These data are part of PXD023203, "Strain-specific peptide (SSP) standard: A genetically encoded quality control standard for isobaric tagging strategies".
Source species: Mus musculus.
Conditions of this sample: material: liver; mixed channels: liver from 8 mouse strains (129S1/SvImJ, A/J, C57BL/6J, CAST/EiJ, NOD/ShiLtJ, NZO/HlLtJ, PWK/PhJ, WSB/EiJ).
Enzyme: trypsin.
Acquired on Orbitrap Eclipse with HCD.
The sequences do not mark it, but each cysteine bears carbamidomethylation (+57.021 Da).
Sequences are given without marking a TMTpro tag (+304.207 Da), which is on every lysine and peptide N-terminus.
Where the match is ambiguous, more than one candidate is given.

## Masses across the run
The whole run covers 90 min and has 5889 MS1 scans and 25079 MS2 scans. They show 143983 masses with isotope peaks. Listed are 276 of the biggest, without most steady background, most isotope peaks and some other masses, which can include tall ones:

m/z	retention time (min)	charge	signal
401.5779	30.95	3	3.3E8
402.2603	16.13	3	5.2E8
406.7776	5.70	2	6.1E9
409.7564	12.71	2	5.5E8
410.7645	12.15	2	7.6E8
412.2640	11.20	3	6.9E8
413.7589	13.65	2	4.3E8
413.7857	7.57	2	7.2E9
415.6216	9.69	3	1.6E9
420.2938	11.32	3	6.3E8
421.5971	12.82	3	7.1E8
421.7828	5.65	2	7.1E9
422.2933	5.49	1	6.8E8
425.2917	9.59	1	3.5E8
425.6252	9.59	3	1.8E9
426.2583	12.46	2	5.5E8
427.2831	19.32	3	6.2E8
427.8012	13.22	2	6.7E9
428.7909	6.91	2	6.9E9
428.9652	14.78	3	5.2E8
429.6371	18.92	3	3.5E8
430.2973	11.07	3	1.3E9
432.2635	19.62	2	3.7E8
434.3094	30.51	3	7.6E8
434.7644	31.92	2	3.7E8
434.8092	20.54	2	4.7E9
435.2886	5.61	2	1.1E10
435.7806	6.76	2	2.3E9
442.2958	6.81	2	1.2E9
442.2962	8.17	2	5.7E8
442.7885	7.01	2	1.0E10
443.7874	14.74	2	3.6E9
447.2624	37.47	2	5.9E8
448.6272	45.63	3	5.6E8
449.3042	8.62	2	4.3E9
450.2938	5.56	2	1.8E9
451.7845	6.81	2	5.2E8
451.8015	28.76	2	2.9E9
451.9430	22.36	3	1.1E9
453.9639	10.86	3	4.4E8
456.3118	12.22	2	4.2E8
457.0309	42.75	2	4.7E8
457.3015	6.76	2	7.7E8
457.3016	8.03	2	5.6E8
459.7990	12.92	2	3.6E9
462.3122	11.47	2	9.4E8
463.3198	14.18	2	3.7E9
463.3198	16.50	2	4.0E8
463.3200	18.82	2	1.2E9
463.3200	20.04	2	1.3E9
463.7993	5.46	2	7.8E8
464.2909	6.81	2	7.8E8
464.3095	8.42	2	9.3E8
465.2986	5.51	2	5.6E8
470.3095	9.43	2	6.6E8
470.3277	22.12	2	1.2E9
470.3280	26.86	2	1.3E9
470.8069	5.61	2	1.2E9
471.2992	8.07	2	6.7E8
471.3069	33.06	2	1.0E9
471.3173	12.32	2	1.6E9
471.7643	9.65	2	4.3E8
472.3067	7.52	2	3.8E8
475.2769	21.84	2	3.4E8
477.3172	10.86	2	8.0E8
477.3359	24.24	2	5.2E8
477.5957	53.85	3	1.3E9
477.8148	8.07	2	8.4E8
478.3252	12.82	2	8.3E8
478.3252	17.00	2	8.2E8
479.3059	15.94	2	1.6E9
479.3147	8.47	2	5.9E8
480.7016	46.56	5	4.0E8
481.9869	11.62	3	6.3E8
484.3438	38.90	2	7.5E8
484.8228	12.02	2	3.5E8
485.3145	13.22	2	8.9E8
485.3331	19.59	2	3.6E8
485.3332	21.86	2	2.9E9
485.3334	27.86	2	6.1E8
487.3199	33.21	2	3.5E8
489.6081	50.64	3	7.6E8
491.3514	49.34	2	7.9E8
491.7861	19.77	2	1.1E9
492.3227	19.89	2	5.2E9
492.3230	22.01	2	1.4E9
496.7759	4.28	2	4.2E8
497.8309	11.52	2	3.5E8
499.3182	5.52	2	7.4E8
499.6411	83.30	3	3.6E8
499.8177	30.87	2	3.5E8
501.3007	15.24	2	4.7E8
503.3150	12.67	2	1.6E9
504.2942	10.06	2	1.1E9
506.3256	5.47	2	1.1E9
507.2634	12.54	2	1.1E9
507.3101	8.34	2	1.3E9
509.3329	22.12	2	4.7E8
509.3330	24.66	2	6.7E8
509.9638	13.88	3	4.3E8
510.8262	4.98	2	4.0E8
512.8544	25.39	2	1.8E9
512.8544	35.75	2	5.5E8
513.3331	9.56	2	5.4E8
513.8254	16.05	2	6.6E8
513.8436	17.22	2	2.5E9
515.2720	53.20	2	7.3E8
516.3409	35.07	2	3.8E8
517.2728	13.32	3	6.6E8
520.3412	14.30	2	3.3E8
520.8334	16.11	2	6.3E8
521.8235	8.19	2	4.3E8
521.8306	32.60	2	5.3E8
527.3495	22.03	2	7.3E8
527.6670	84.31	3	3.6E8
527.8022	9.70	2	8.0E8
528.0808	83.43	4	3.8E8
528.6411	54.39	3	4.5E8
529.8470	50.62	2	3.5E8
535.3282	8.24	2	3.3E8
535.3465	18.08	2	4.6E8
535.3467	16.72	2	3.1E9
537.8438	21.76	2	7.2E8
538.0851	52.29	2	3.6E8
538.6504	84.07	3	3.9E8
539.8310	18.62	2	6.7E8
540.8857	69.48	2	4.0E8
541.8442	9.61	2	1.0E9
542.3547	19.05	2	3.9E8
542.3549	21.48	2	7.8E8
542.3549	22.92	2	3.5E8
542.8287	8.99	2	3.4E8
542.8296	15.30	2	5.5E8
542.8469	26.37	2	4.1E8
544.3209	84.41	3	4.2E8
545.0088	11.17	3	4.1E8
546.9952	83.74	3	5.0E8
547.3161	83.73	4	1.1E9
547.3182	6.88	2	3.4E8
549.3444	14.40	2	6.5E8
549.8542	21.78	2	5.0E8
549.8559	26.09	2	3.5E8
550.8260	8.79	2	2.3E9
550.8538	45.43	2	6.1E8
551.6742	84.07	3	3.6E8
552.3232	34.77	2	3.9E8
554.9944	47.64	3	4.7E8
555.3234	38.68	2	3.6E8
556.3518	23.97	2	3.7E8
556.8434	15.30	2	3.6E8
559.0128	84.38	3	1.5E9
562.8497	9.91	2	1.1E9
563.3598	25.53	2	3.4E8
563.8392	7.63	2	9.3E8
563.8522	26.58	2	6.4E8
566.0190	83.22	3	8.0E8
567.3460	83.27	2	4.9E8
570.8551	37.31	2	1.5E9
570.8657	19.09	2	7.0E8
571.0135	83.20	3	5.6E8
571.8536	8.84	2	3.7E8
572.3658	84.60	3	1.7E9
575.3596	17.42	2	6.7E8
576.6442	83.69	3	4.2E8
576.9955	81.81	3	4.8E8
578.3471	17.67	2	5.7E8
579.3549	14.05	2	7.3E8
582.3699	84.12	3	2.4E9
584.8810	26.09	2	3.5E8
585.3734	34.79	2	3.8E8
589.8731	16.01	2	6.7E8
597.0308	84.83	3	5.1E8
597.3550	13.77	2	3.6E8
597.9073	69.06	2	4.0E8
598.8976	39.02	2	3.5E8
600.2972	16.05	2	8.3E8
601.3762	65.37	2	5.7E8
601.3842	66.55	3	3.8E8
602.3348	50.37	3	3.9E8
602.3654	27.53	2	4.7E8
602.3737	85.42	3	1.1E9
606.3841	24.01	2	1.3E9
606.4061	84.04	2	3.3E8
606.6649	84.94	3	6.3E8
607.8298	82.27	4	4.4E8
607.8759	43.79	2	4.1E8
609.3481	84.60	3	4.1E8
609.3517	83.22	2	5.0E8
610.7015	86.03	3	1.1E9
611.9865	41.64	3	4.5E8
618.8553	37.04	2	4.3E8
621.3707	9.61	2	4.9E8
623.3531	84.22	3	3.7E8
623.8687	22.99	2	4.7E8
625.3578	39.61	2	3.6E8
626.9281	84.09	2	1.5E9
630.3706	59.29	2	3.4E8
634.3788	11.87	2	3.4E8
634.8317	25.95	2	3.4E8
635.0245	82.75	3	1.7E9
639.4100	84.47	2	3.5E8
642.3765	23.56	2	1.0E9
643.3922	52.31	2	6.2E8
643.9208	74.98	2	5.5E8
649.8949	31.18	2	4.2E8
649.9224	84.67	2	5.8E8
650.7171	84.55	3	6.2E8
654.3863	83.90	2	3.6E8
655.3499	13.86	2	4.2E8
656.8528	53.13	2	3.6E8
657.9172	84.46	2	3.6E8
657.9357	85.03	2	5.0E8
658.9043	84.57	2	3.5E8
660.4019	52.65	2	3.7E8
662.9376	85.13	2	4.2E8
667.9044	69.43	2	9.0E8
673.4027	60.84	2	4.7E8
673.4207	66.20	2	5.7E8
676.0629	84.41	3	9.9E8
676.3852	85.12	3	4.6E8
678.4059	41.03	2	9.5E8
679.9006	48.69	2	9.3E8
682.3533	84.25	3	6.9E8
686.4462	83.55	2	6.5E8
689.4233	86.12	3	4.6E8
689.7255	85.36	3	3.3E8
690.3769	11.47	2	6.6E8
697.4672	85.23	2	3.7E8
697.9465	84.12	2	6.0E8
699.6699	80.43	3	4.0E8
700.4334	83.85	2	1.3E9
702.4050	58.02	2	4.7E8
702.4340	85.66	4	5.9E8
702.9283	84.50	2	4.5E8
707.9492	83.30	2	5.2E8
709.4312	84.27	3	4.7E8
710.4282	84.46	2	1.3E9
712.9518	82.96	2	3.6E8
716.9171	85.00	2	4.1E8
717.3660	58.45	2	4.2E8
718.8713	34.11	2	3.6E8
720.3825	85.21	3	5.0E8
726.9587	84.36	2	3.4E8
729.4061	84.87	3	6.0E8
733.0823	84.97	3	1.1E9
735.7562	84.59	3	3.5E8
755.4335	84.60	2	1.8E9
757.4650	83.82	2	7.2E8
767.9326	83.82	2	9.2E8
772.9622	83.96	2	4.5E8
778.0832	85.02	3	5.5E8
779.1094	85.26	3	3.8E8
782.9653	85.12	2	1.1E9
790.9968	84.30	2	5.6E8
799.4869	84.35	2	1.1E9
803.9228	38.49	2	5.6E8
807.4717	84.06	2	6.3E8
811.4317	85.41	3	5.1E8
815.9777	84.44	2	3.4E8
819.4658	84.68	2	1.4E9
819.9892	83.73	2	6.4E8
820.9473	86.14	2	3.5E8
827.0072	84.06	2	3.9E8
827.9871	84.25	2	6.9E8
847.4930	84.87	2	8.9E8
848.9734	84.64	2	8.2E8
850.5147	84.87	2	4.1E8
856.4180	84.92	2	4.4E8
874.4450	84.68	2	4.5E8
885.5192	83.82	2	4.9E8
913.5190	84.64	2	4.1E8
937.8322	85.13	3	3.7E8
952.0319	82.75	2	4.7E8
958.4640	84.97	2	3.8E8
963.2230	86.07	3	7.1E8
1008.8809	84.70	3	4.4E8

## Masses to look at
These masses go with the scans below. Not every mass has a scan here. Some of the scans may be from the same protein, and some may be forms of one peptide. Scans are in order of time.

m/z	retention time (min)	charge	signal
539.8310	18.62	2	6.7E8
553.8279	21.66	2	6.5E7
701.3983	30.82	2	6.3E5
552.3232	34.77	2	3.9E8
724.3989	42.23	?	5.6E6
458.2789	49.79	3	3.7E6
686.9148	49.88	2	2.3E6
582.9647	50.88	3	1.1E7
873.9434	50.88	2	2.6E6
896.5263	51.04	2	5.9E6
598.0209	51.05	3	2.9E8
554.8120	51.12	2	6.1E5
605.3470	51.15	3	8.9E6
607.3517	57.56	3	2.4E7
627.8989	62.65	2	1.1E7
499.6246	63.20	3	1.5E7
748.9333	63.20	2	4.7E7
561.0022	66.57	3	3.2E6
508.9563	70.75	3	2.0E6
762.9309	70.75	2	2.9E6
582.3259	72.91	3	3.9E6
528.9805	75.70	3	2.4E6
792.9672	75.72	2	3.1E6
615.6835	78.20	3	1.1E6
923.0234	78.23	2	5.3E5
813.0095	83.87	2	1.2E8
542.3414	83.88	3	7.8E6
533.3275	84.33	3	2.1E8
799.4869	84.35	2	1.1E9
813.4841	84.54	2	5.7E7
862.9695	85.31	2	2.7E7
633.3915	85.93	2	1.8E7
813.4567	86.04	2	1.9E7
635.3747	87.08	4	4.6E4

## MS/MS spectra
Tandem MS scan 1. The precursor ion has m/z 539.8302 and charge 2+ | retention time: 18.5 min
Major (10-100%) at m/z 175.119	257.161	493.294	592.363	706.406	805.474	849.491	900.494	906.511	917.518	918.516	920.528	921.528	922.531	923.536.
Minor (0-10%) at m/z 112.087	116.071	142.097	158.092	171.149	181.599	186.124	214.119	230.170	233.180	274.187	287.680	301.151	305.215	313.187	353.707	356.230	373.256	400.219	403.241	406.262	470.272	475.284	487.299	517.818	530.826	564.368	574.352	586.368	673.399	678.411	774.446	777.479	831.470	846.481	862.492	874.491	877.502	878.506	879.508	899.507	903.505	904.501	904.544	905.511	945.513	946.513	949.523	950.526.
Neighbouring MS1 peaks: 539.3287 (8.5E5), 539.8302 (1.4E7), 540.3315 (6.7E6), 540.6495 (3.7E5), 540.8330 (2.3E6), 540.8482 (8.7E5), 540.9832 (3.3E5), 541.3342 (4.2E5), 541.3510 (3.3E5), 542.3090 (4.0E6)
Suggested sequence: TSVNVVR - 0.99
Protein: Carbamoyl-phosphate synthase [ammonia], mitochondrial (Cps1, Q8C196)
Fragment annotation: b4 706.41, y1 175.12, b5 805.47, b3 592.36, b2 493.29, y2-NH3 257.16, y6 673.40, y4-NH3 470.27, a5 777.48, b1 406.26, y1-NH3 158.09, y2 274.19, parent-H2O++ 530.83, b6 904.54, y3 373.26, y4 487.30, b2-H2O 475.28, y5 586.37, internal SVN 301.15, internal SVNV 400.22, internal VNV 313.19, a3 564.37, a4 678.41, cleaved tag 305.22, b3-H2O 574.35, y3-NH3 356.23, imm R-NH3 112.09

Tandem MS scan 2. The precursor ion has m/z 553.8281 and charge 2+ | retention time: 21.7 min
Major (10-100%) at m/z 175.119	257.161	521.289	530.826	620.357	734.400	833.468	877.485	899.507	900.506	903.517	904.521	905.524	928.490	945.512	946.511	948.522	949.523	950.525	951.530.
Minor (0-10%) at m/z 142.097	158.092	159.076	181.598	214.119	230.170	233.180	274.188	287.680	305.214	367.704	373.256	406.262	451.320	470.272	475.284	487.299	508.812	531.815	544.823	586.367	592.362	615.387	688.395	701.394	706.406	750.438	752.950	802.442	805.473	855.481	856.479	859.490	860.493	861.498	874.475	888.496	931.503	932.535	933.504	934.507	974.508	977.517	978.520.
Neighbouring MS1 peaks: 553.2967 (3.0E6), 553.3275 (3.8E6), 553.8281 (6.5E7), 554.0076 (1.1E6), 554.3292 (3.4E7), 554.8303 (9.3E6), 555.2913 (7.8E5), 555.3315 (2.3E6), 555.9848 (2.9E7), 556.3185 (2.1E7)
Relative to scan 1, the neutral mass is about 28.00 Da heavier. Shared peaks include that scan's b1, y1, y2, y3, y4 and y5. Moved by the same mass: that scan's b2 to 521.29, b3 to 620.36, b4 to 734.40, b5 to 833.47, b6 to 932.54.
Suggested sequence: TS[Formyl]VNVVR - 0.90
Protein: Carbamoyl-phosphate synthase [ammonia], mitochondrial (Cps1, Q8C196)
Fragment annotation: b4 734.40, y1 175.12, b5 833.47, b3 620.36, b2 521.29, y2-NH3 257.16, y4-NH3 470.27, a5 805.47, y1-NH3 158.09, b1 406.26, b6 932.54, y2 274.19, y6 701.39, a3 592.36, y5 586.37, a4 706.41, y3 373.26, y4 487.30, parent-H2O++ 544.82, cleaved tag 305.21

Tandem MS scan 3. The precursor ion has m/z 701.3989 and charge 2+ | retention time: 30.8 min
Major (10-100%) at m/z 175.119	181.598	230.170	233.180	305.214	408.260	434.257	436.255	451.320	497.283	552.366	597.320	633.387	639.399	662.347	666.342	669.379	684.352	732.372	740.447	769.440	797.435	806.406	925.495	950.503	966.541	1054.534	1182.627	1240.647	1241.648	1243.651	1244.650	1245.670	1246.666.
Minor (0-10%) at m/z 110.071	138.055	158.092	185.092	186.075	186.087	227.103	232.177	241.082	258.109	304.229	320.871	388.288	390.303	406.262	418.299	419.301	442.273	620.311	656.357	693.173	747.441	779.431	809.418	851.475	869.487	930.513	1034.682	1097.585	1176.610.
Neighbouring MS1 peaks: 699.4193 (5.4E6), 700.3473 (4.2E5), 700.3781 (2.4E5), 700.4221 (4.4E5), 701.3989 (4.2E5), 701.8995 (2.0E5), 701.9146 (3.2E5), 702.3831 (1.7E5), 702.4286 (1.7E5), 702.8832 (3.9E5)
Suggested sequence: MPETSTK - 0.99
Protein: Homocysteine-responsive endoplasmic reticulum-resident ubiquitin-like domain member 1 protein (Herpud1, Q9JJK5)
Fragment annotation: y6 966.54, b1 436.26, cleaved tag 305.21, a1 408.26, y1 451.32, y4 740.45, b3 662.35, y2 552.37, y3 639.40, y5 869.49, y5-H2O 851.48

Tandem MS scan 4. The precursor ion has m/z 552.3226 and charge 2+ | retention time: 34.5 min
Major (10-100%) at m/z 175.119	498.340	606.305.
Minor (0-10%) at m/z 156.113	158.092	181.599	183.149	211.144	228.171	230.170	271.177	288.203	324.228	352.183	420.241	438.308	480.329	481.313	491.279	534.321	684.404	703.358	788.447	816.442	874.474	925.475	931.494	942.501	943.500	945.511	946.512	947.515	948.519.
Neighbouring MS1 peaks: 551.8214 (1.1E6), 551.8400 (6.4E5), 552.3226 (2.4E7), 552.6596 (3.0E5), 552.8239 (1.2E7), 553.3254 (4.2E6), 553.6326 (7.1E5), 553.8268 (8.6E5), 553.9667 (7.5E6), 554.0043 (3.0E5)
Suggested sequence: DADPILR - 0.99
Protein: Carbamoyl-phosphate synthase [ammonia], mitochondrial (Cps1, Q8C196)
Fragment annotation: y4 498.34, b3 606.31, y1 175.12, y6 684.40, y4-NH3 481.31, y2-NH3 271.18, b1 420.24, b5 816.44, internal PI-CO 183.15, internal PI 211.14, b4 703.36, b2 491.28, internal PIL 324.23, y1-NH3 158.09, a5 788.45, y2 288.20, y4-H2O 480.33

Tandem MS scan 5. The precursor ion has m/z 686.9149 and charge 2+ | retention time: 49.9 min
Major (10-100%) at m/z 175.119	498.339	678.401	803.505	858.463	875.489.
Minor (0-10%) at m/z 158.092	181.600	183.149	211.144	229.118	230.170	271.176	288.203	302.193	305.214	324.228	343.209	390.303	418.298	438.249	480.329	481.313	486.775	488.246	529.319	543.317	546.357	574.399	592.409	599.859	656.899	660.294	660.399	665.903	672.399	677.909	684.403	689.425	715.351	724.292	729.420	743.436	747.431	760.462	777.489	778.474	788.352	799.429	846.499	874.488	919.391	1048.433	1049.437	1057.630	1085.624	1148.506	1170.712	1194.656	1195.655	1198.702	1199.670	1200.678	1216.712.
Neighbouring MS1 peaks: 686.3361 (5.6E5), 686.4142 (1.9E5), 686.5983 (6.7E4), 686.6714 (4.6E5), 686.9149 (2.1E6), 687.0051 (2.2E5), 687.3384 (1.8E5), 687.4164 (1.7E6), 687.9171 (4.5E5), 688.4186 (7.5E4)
Against scan 4, the neutral mass is about 269.18 Da heavier. Shared peaks include that scan's y1, y2, y4 and y6. Moved by the same mass: scan 4's b1 to 689.43 (b3 here), b2 to 760.46 (b4 here), b3 to 875.49 (b5 here), b5 to 1085.62 (b7 here).
Suggested sequence: LRDADPILR - 0.99
Protein: Carbamoyl-phosphate synthase [ammonia], mitochondrial (Cps1, Q8C196)
Fragment annotation: y4 498.34, b5 875.49, parent-NH3++ 678.40, y1 175.12, b5-NH3 858.46, b5++ 438.25, b1 418.30, y4-NH3 481.31, b3 689.43, y2-NH3 271.18, a8 1170.71, y6 684.40, b8 1198.70, internal PI 211.14, internal PI-CO 183.15, b3-NH3 672.40, b7++ 543.32, internal PIL 324.23, y4-H2O 480.33, b2 574.40, y7 799.43, y1-NH3 158.09, y2 288.20, b4 760.46, a1 390.30, b6++ 486.78, parent-H2O++ 677.91, b7 1085.62, cleaved tag 305.21, a7 1057.63, b4-NH3 743.44, b8++ 599.86

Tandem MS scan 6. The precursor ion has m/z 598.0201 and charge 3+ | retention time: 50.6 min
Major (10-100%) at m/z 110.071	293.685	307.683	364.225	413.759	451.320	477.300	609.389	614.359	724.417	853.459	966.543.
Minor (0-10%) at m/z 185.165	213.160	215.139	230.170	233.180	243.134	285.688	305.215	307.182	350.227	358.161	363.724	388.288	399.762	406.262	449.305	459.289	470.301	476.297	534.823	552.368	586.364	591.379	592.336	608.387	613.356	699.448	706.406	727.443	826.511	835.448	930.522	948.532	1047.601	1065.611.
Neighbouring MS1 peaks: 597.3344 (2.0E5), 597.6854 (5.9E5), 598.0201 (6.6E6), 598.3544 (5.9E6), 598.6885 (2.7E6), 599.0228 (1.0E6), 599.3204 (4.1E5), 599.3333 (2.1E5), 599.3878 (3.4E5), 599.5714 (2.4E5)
Suggested sequence: TAHIVLEDGTK - 0.99
Protein: Carbamoyl-phosphate synthase [ammonia], mitochondrial (Cps1, Q8C196)
Fragment annotation: b3++ 307.68, b3 614.36, b2 477.30, b4++ 364.23, imm H 110.07, y3 609.39, b5++ 413.76, y4 724.42, y1 451.32, y5 853.46, y6 966.54, a3 586.36, y5-H2O 835.45, y2 552.37, b1 406.26, b4 727.44, y7 1065.61, internal IV-CO 185.17, internal IV 213.16, b6++ 470.30, b5 826.51, cleaved tag 305.22, b2-H2O 459.29, a2 449.31, b8++ 592.34, y4-H2O 706.41, a4 699.45, y3-H2O 591.38, y6-H2O 948.53, internal LE 243.13, internal LE-CO 215.14, b7++ 534.82, internal LED 358.16, y7-H2O 1047.60

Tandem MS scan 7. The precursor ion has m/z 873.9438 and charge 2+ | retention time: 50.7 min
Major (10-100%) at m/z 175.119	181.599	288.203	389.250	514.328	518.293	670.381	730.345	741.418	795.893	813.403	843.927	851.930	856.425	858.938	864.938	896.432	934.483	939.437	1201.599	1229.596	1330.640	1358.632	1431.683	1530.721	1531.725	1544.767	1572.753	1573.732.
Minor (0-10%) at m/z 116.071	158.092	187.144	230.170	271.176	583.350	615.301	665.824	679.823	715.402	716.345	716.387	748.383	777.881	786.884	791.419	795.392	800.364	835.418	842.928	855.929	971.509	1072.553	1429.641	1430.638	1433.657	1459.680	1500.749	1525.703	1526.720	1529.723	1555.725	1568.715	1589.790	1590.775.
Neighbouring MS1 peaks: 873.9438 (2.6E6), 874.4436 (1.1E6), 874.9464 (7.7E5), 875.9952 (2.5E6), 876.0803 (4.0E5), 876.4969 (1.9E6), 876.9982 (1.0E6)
Suggested sequence: GLNSDSVTEETLR with a sodium ion in place of a proton (+21.982 Da) (unlocalised) - 0.90
Protein: Carbamoyl-phosphate synthase [ammonia], mitochondrial (Cps1, Q8C196)
Fragment annotation: parent-H2O++ 864.94, b5 813.40, y1 175.12, y8 934.48, y3 389.25, y4 518.29, a9 1201.60, b9 1229.60, b10 1358.63, y2 288.20, a10 1330.64, a11 1431.68, y1-NH3 158.09, b11 1459.68, y2-NH3 271.18, y6 748.38, b5-H2O 795.39

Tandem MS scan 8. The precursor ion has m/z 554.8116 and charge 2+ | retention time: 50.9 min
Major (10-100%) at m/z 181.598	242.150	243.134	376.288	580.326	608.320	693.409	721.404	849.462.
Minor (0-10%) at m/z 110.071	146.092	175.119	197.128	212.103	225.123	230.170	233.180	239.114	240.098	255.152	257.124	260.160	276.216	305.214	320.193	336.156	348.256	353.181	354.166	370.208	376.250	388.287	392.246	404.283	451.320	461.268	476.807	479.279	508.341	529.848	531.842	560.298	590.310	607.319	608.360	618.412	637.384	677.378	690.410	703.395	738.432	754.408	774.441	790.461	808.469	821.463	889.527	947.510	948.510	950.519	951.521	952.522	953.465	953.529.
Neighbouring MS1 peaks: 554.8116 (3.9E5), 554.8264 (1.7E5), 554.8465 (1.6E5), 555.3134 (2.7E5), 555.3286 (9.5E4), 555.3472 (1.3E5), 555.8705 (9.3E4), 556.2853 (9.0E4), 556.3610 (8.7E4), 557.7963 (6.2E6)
Suggested sequence: SSELQQL - 0.98
Protein: Solute carrier organic anion transporter family member 2B1 (Slco2b1, Q8BXB6) (or a close relative)
Fragment annotation: b3 608.32, b4 721.40, y2-H2O 242.15, y2-NH3 243.13, b5 849.46, a3 580.33, a4 693.41, b2 479.28, b1 392.25, cleaved tag 305.21, a5 821.46, y2 260.16, y3-H2O 370.21, b3-H2O 590.31, b2-H2O 461.27, internal QQ 257.12, b4-H2O 703.40

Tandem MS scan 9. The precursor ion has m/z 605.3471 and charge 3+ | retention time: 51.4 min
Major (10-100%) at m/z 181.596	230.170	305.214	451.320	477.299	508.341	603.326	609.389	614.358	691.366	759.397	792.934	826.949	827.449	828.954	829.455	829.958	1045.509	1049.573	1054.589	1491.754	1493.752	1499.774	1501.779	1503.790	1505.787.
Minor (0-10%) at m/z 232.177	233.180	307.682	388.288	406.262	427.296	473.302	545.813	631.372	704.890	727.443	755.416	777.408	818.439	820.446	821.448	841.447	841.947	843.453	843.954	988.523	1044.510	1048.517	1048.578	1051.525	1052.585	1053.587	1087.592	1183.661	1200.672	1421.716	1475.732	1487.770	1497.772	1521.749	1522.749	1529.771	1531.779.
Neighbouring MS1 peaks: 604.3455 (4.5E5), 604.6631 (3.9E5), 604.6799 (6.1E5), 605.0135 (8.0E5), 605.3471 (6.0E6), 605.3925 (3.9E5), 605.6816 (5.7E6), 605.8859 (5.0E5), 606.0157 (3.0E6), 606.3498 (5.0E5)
Against scan 6, this peptide measures about 21.98 Da heavier. Recurring here: that scan's b1, b2, b3, b3++, b4, y1 and y3. Shifted by that mass, divided by the ion's charge: scan 6's b7++ to 545.81, b8++ to 603.33, y6 to 988.52, y7 to 1087.59.
Suggested sequence: TAHIVLEDGTK and a sodium ion in place of a proton (+21.982 Da), position not fixed by the fragments - 0.90
Protein: Carbamoyl-phosphate synthase [ammonia], mitochondrial (Cps1, Q8C196)
Fragment annotation: y1 451.32, b8++ 603.33, y3 609.39, cleaved tag 305.21, b2 477.30, b3 614.36, y7 1087.59, b1 406.26, b3++ 307.68, y6 988.52, y8 1200.67, b7++ 545.81, y10++ 704.89, b4 727.44

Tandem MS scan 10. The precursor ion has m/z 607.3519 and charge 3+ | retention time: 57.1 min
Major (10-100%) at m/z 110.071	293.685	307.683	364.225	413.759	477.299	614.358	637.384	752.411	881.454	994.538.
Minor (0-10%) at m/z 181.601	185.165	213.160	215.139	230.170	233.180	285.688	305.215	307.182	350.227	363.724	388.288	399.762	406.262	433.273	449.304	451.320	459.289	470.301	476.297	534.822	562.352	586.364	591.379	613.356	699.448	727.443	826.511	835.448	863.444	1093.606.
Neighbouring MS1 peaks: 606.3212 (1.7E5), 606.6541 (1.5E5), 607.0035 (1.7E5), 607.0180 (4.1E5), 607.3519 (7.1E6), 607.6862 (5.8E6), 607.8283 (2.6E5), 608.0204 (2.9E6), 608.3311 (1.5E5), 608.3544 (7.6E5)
Against scan 6, the neutral mass is about 28.00 Da heavier. Shared peaks include that scan's b3++, b4, b4++, b5, b5++, b6++, b7++ and y1. Moved by the same mass: scan 6's y3 to 637.38, y4 to 752.41, y5 to 881.45, y6 to 994.54, y7 to 1093.61.
Suggested sequence: TAHIVLEDGT[Formyl]K - 0.90
Protein: Carbamoyl-phosphate synthase [ammonia], mitochondrial (Cps1, Q8C196)
Fragment annotation: b3++ 307.68, b3 614.36, b2 477.30, b4++ 364.23, imm H 110.07, y3 637.38, b5++ 413.76, y4 752.41, y6 994.54, y5 881.45, a3 586.36, y1 451.32, b1 406.26, y7 1093.61, b4 727.44, y2-H2O 562.35, y5-H2O 863.44, internal IV-CO 185.17, cleaved tag 305.22, b2-H2O 459.29, internal IV 213.16, b5 826.51, a2 449.30, b6++ 470.30, a4 699.45, b7++ 534.82

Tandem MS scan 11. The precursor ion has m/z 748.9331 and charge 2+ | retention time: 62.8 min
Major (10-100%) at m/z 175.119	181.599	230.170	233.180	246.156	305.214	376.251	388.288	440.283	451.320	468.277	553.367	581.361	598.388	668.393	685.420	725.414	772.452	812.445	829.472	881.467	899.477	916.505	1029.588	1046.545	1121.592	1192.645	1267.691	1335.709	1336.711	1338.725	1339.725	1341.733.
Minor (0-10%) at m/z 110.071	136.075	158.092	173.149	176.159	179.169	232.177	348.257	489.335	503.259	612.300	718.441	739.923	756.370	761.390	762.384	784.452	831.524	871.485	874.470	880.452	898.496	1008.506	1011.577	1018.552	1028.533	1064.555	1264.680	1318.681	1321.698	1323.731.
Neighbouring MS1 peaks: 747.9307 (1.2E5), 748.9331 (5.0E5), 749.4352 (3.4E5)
Suggested sequence: YISGSSFK - 0.99
Protein: Estradiol 17 beta-dehydrogenase 5 (Akr1c6, P70694)
Fragment annotation: b1 468.28, y1 451.32, y6 916.51, cleaved tag 305.21, b2 581.36, a1 440.28, y5 829.47, y7 1029.59, b5 812.45, b3 668.39, b6 899.48, y2 598.39, b4 725.41, y3 685.42, a2 553.37, b6-H2O 881.47, b7 1046.55, y4 772.45, a7 1018.55, a5 784.45, a6 871.49, b7-H2O 1028.53, imm Y 136.08, y7-H2O 1011.58, y6-H2O 898.50, parent-H2O++ 739.92

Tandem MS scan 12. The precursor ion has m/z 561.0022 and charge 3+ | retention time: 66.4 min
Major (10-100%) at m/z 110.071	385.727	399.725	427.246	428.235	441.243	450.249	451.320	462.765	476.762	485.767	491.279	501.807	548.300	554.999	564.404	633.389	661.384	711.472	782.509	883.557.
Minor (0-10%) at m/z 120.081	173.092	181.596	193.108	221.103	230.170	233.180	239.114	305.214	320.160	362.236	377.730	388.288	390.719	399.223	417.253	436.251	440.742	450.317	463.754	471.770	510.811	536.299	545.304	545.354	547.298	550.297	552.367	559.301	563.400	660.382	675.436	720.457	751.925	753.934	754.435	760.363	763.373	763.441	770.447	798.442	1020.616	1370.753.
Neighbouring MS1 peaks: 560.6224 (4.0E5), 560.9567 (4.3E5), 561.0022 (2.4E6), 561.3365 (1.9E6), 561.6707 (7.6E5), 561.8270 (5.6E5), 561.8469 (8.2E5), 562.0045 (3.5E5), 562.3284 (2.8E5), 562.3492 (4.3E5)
Suggested sequence: GEGIHTAFLK - 0.99
Protein: Carbamoyl-phosphate synthase [ammonia], mitochondrial (Cps1, Q8C196)
Fragment annotation: b4 661.38, imm H 110.07, y1 451.32, b3 548.30, b6-H2O++ 441.24, b5++ 399.73, a4 633.39, y2 564.40, y3 711.47, b6++ 450.25, y4 782.51, b7-H2O++ 476.76, y5 883.56, b7++ 485.77, parent-H2O+++ 555.00, b2 491.28, y6-H2O++ 501.81, cleaved tag 305.21, internal HT 239.11, b8++ 559.30, y9++ 660.38, b8-H2O++ 550.30, imm F 120.08, internal HT-H2O 221.10, y6++ 510.81, b5 798.44, b5-H2O++ 390.72, b1 362.24, internal TA 173.09, internal TAF 320.16, a5 770.45, y6 1020.62

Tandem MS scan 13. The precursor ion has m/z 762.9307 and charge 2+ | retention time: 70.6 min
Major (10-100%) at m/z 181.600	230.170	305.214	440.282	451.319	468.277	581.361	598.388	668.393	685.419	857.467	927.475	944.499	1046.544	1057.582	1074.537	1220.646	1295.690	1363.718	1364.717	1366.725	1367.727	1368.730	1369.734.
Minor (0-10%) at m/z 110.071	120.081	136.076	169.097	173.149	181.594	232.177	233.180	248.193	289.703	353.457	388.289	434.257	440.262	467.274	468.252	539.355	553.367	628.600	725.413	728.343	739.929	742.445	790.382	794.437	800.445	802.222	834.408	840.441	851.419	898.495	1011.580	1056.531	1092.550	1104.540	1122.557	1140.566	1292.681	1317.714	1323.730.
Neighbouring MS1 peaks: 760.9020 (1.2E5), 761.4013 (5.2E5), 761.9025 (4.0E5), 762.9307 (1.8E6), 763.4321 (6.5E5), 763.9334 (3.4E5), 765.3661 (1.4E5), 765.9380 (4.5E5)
Against scan 11, the neutral mass is about 28.00 Da heavier. Shared peaks include scan 11's b1, b2, b3, b4, y1, y2 and y3. Moved by the same mass: that scan's b5 to 840.44, b6 to 927.48, b7 to 1074.54, y4 to 800.45, y5 to 857.47.
Suggested sequence: YISGS[Formyl]SFK - 0.85 / YISGSS[Formyl]FK - 0.05
The peaks do not settle the modification site.
Protein: Estradiol 17 beta-dehydrogenase 5 (Akr1c6, P70694)
Fragment annotation (top candidate): b1 468.28, y6 944.50, cleaved tag 305.21, b2 581.36, y1 451.32, a1 440.28, y7 1057.58, y5 857.47, b3 668.39, b7 1074.54, y2 598.39, a7 1046.54, y3 685.42, b6 927.48, y4 800.45, a2 553.37, b4 725.41, b5 840.44, imm Y 136.08, b7-H2O 1056.53, imm F 120.08

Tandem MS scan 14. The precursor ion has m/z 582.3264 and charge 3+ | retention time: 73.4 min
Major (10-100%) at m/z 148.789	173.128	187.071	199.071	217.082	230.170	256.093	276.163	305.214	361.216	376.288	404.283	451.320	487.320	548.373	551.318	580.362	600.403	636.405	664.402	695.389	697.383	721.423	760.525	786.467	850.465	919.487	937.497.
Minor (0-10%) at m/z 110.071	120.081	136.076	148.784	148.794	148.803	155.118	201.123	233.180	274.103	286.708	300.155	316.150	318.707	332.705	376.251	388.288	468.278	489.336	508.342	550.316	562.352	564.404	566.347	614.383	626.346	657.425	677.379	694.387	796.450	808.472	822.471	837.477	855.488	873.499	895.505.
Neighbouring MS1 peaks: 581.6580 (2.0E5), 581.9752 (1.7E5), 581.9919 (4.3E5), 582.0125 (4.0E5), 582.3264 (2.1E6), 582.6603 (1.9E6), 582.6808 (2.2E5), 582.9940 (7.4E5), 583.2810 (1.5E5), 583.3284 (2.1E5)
Suggested sequence: VM[Oxidation]IGESIDEK - 0.99
Protein: Carbamoyl-phosphate synthase [ammonia], mitochondrial (Cps1, Q8C196)
Fragment annotation: b2 551.32, y1 451.32, y3 695.39, b1 404.28, y2 580.36, b3 664.40, b6-H2O 919.49, b4 721.42, cleaved tag 305.21, internal SI-CO 173.13, b5 850.47, b6 937.50, b2-CH4SO 487.32, a1 376.29, internal GE 187.07, internal GES-H2O 256.09, b5-CH4SO 786.47, internal ES 217.08, internal ES-H2O 199.07, a3 636.41, b3-CH4SO 600.40, y2-H2O 562.35, y5 895.51, y3-H2O 677.38, b4-CH4SO 657.43, y4 808.47, b6-CH4SO 873.50, internal SI 201.12, internal GES 274.10, internal SID 316.15, a5 822.47, internal IGE 300.16

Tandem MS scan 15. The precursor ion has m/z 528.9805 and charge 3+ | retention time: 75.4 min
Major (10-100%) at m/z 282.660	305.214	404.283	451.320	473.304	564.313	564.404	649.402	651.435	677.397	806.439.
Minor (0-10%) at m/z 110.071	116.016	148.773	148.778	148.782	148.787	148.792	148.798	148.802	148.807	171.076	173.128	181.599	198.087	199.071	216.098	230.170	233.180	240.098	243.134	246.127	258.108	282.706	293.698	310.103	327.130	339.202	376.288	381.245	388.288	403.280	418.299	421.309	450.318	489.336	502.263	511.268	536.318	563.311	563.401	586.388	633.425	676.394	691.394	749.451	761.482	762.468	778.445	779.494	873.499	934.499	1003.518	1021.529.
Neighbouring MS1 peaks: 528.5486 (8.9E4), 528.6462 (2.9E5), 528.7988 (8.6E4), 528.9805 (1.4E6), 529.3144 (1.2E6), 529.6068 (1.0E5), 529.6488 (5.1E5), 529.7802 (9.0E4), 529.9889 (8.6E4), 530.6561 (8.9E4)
Suggested sequence: VCLEQSLK - 0.99
Protein: Estradiol 17 beta-dehydrogenase 5 (Akr1c6, P70694)
Fragment annotation: y1 451.32, b2 564.31, b1 404.28, b3 677.40, b4 806.44, y3 651.44, y2 564.40, a3 649.40, cleaved tag 305.21, y4-H2O++ 381.25, a2 536.32, internal QS-H2O 198.09, a1 376.29, y4 779.49, b6-H2O 1003.52, y4-NH3 762.47, internal EQ-H2O 240.10, a4 778.45, internal LE 243.13, y2++ 282.71, y4-H2O 761.48, b5 934.50, y3-H2O 633.43, b6 1021.53, internal QS 216.10, internal EQ 258.11

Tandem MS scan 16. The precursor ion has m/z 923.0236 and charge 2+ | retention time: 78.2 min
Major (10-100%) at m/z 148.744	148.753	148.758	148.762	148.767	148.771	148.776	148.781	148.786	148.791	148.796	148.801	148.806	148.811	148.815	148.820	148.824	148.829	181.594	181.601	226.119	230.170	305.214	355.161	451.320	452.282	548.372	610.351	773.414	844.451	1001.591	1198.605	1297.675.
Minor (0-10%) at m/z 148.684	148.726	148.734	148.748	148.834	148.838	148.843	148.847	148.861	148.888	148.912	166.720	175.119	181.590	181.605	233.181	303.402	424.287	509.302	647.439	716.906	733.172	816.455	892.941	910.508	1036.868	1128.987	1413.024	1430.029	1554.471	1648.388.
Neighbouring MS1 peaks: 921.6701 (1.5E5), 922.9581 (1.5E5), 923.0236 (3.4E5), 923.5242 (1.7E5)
Suggested sequence: FGTYAPQEVPK - 0.99
Protein: Estradiol 17 beta-dehydrogenase 5 (Akr1c6, P70694)
Fragment annotation: y2 548.37, b5 844.45, b4 773.41, b1 452.28, y6 1001.59, b8 1198.61, b3 610.35, cleaved tag 305.21, internal PQE 355.16, y1 451.32, b9 1297.68, y3 647.44, a5 816.46, a1 424.29, b2 509.30

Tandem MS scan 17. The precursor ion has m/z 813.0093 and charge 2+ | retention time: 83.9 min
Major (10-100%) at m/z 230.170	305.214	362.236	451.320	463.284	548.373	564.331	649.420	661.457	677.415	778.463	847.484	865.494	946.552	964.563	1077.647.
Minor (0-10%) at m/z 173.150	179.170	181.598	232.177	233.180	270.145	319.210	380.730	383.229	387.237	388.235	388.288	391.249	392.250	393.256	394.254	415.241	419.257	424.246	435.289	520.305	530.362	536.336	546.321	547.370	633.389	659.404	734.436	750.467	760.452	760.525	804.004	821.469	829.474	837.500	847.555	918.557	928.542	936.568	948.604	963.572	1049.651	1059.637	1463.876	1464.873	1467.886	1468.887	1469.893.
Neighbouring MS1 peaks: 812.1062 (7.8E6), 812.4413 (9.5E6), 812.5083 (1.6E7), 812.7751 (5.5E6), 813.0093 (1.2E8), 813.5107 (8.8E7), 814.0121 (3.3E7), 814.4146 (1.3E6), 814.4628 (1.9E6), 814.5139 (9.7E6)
Suggested sequence: GTTITSVLPK - 0.99
Protein: Carbamoyl-phosphate synthase [ammonia], mitochondrial (Cps1, Q8C196)
Fragment annotation: y2 548.37, b6 865.49, b7-H2O 946.55, b3 564.33, b6-H2O 847.48, b8 1077.65, b7 964.56, b4 677.42, y3 661.46, b5 778.46, y1 451.32, b2 463.28, cleaved tag 305.21, b1 362.24, a4 649.42, a7 936.57, b3-H2O 546.32, y6 948.60, b5-H2O 760.45, y5 847.56, a3 536.34, b4-H2O 659.40, a6 837.50, a2 435.29, y4 760.53, b8-H2O 1059.64, a8 1049.65, a5 750.47, parent-H2O++ 804.00, y2-H2O 530.36

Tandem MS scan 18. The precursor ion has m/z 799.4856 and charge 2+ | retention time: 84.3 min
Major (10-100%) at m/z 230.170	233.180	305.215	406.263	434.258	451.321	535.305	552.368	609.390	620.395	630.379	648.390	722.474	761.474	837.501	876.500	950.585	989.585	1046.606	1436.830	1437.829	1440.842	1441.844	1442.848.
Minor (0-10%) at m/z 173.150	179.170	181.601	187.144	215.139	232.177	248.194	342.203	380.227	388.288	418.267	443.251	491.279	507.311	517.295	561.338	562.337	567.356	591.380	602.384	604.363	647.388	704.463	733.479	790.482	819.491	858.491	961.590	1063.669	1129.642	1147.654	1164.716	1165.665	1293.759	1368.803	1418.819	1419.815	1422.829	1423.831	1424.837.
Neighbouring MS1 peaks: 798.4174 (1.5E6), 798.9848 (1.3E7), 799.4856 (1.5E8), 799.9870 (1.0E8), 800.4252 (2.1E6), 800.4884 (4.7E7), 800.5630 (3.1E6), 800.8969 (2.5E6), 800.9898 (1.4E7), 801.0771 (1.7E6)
Suggested sequence: ETLIDLGTK - 0.99
Protein: Carbamoyl-phosphate synthase [ammonia], mitochondrial (Cps1, Q8C196)
Fragment annotation: b5 876.50, b3 648.39, b1 434.26, b2 535.31, y4 722.47, y3 609.39, b4 761.47, y5 837.50, y1 451.32, b6 989.59, a3 620.40, cleaved tag 305.22, y2 552.37, y6 950.59, a1 406.26, b7 1046.61, b3-H2O 630.38, y8 1164.72, a2 507.31, a4 733.48, parent-H2O++ 790.48, y7 1063.67, b8 1147.65, b2-H2O 517.30, y4-H2O 704.46, b5-H2O 858.49, a6 961.59, y5-H2O 819.49, internal TLID 443.25, y3-H2O 591.38, internal TL 215.14, internal TL-CO 187.14, b8-H2O 1129.64, internal LID 342.20

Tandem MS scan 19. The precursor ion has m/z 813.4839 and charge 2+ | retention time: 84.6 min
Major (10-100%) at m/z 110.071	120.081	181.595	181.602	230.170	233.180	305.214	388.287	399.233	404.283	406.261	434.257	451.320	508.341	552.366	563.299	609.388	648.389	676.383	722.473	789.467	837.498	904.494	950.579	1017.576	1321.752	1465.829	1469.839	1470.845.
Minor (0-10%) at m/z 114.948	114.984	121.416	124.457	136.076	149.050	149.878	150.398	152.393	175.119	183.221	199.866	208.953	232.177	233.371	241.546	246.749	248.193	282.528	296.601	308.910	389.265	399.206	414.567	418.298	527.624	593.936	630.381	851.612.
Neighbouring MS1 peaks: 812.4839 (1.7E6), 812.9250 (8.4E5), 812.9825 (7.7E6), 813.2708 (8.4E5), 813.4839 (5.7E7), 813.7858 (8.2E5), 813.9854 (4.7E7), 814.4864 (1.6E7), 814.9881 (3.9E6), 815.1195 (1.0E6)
Against scan 18, the neutral mass is about 28.00 Da heavier. The peaks in common include scan 18's b1, y1, y2, y3, y4, y5 and y6. Moved by the same mass: scan 18's b2 to 563.30, b3 to 676.38, b4 to 789.47, b5 to 904.49, b6 to 1017.58.
Suggested sequence: ET[Formyl]LIDLGTK - 0.90
Protein: Carbamoyl-phosphate synthase [ammonia], mitochondrial (Cps1, Q8C196)
Fragment annotation: b5 904.49, y1 451.32, b3 676.38, b2 563.30, cleaved tag 305.21, y4 722.47, y3 609.39, b1 434.26, b4 789.47, a3 648.39, y5 837.50, y6 950.58, b6 1017.58, a1 406.26, y2 552.37

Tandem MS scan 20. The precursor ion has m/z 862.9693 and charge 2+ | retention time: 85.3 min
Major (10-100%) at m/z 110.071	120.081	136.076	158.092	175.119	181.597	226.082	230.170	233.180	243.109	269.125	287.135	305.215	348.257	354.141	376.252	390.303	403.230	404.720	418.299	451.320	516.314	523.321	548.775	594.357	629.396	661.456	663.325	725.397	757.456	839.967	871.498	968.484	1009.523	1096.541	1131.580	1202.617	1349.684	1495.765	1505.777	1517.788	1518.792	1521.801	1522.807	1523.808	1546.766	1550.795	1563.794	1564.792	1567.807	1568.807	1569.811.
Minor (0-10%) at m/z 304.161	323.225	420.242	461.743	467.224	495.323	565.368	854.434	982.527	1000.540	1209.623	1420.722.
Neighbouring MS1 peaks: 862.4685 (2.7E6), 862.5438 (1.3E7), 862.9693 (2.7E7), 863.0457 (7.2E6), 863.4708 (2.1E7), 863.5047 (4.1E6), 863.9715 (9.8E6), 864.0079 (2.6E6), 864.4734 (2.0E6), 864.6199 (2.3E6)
Suggested sequence: AFAMT[Formyl]NQILVER - 0.90
Protein: Carbamoyl-phosphate synthase [ammonia], mitochondrial (Cps1, Q8C196)
Fragment annotation: y1 175.12, b3 594.36, b1 376.25, cleaved tag 305.22, y11 1349.68, b4 725.40, b2 523.32, b7 1096.54, a1 348.26, y10 1202.62, imm F 120.08, y4 516.31, y3 403.23, y1-NH3 158.09, b6 968.48, y9 1131.58, y5 629.40, y6 757.46, y7 871.50, y2-NH3 287.14, a2 495.32, y8-H2O 982.53, b8 1209.62, y2 304.16, b5 854.43, y8 1000.54

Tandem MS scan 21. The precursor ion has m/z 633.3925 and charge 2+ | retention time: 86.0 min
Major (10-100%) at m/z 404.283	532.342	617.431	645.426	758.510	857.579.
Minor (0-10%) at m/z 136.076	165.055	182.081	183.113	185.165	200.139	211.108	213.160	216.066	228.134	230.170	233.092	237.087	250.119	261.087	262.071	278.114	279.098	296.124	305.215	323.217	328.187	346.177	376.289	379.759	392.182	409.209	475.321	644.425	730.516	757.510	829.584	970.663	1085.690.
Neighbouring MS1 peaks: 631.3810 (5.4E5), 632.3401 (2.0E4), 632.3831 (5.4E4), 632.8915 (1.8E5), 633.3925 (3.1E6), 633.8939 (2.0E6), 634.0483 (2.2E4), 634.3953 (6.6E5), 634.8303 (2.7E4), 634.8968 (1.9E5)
Suggested sequence: VAGLLVLNY - 0.99
Protein: Carbamoyl-phosphate synthase [ammonia], mitochondrial (Cps1, Q8C196)
Fragment annotation: b5 758.51, b4 645.43, b6 857.58, b3 532.34, b1 404.28, a4 617.43, y2-NH3 279.10, b2 475.32, y2 296.12, internal LN 228.13, a5 730.52, imm Y 136.08, internal LV-CO 185.17, a1 376.29, y1 182.08, internal LV 213.16, a6 829.58, b7 970.66, cleaved tag 305.22, y3-NH3 392.18, y2-H2O 278.11, internal LN-CO 200.14, y3 409.21

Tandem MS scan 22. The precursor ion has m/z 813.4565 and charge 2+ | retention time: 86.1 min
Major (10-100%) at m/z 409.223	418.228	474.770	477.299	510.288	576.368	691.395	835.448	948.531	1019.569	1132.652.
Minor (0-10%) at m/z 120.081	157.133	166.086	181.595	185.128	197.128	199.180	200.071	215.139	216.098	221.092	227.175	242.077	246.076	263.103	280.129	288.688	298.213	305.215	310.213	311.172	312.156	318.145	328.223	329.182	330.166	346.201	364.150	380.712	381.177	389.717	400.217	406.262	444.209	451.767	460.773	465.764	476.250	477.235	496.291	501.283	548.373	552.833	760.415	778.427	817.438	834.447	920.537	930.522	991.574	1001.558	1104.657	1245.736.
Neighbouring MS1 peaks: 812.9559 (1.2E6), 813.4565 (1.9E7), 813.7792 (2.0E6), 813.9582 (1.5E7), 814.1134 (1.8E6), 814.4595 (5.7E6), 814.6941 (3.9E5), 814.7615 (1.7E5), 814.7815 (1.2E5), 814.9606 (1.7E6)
Suggested sequence: TAVDSGIALLTNF - 0.99
Protein: Carbamoyl-phosphate synthase [ammonia], mitochondrial (Cps1, Q8C196)
Fragment annotation: b6 835.45, b8 1019.57, b7 948.53, b4 691.40, b3 576.37, b2 477.30, b9 1132.65, b6-H2O 817.44, internal TN 216.10, b5 778.43, a7 920.54, b1 406.26, y2 280.13, y2-NH3 263.10, internal IA 185.13, internal LT 215.14, y3-NH3 364.15, y3 381.18, internal IA-CO 157.13, internal LL-CO 199.18, a3 548.37, internal LL 227.18, imm F 120.08, y1 166.09, internal LLT-H2O 310.21, b8-H2O 1001.56, b10 1245.74, internal LTN 329.18, internal LT-H2O 197.13, internal LLT 328.22, a9 1104.66, a8 991.57, b5-H2O 760.42, y4-NH3 477.24, y4-H2O 476.25, internal IAL 298.21, internal LTN-H2O 311.17, b7-H2O 930.52, cleaved tag 305.22

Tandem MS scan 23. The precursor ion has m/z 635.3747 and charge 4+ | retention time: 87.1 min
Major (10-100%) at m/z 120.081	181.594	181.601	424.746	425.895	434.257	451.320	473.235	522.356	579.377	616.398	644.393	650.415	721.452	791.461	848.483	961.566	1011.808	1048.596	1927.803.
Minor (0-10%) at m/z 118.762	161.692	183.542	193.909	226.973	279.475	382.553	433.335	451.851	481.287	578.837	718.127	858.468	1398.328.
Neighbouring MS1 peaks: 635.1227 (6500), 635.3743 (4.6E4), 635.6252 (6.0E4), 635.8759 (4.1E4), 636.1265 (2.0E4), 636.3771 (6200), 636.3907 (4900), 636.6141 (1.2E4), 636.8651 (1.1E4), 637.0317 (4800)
Suggested sequence: EPLFGISTGNIITGLAAGAK - 0.99
Protein: Carbamoyl-phosphate synthase [ammonia], mitochondrial (Cps1, Q8C196)
Fragment annotation: b5 848.48, y3 579.38, b3 644.39, y1 451.32, b1 434.26, y4 650.42, imm F 120.08, y2 522.36, b6 961.57, b4 791.46, y5 721.45, b7 1048.60, a3 616.40

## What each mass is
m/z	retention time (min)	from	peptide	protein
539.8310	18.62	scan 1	TSVNVVR	Cps1
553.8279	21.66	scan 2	TS[Formyl]VNVVR	Cps1
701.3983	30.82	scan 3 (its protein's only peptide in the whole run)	MPETSTK	Herpud1 (rests on one peptide)
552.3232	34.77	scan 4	DADPILR	Cps1
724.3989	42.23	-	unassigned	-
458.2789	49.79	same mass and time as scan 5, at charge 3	LRDADPILR	Cps1
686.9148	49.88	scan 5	LRDADPILR	Cps1
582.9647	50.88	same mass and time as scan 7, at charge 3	GLNSDSVTEETLR plus a sodium ion in place of a proton (+21.982 Da), site not determined	Cps1
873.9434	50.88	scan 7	GLNSDSVTEETLR + a sodium ion in place of a proton (+21.982 Da) (site open)	Cps1
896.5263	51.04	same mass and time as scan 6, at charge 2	TAHIVLEDGTK	Cps1
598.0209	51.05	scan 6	TAHIVLEDGTK	Cps1
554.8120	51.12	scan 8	SSELQQL	Slco2b1 (or a close relative)
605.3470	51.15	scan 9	TAHIVLEDGTK + a sodium ion in place of a proton (+21.982 Da) (site open)	Cps1
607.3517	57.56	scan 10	TAHIVLEDGT[Formyl]K	Cps1
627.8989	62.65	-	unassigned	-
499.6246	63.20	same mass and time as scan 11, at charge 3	YISGSSFK	Akr1c6
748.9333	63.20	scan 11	YISGSSFK	Akr1c6
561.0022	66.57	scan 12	GEGIHTAFLK	Cps1
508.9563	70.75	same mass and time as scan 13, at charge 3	YISGS[Formyl]SFK (site uncertain)	Akr1c6
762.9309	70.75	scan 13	YISGS[Formyl]SFK (site uncertain)	Akr1c6
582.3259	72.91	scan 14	VM[Oxidation]IGESIDEK	Cps1
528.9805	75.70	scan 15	VCLEQSLK	Akr1c6
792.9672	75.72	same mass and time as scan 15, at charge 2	VCLEQSLK	Akr1c6
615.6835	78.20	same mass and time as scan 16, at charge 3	FGTYAPQEVPK	Akr1c6
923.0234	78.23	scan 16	FGTYAPQEVPK	Akr1c6
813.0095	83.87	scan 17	GTTITSVLPK	Cps1
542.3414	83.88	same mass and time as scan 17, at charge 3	GTTITSVLPK	Cps1
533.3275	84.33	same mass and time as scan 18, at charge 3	ETLIDLGTK	Cps1
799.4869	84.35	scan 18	ETLIDLGTK	Cps1
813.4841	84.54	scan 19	ET[Formyl]LIDLGTK	Cps1
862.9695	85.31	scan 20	AFAMT[Formyl]NQILVER	Cps1
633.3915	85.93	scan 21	VAGLLVLNY	Cps1
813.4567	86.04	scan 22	TAVDSGIALLTNF	Cps1
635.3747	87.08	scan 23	EPLFGISTGNIITGLAAGAK	Cps1

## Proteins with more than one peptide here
- Scans 1, 2, 4, 5, 6, 7, 9, 10, 12, 14, 17, 18, 19, 20, 21, 22 and 23: 13 peptides of Carbamoyl-phosphate synthase [ammonia], mitochondrial (Cps1, Q8C196). These scans cover residues 45-55, 128-136, 288-307, 403-412, 604-624, 683-689, 893-905, 1282-1291, 1318-1326, 1339-1348 and 1455-1467 of its 1500 residues.
- Scans 11, 13, 15 and 16: 3 peptides of Estradiol 17 beta-dehydrogenase 5 (Akr1c6, P70694). These scans cover residues 21-31, 97-104 and 305-312 of its 323 residues.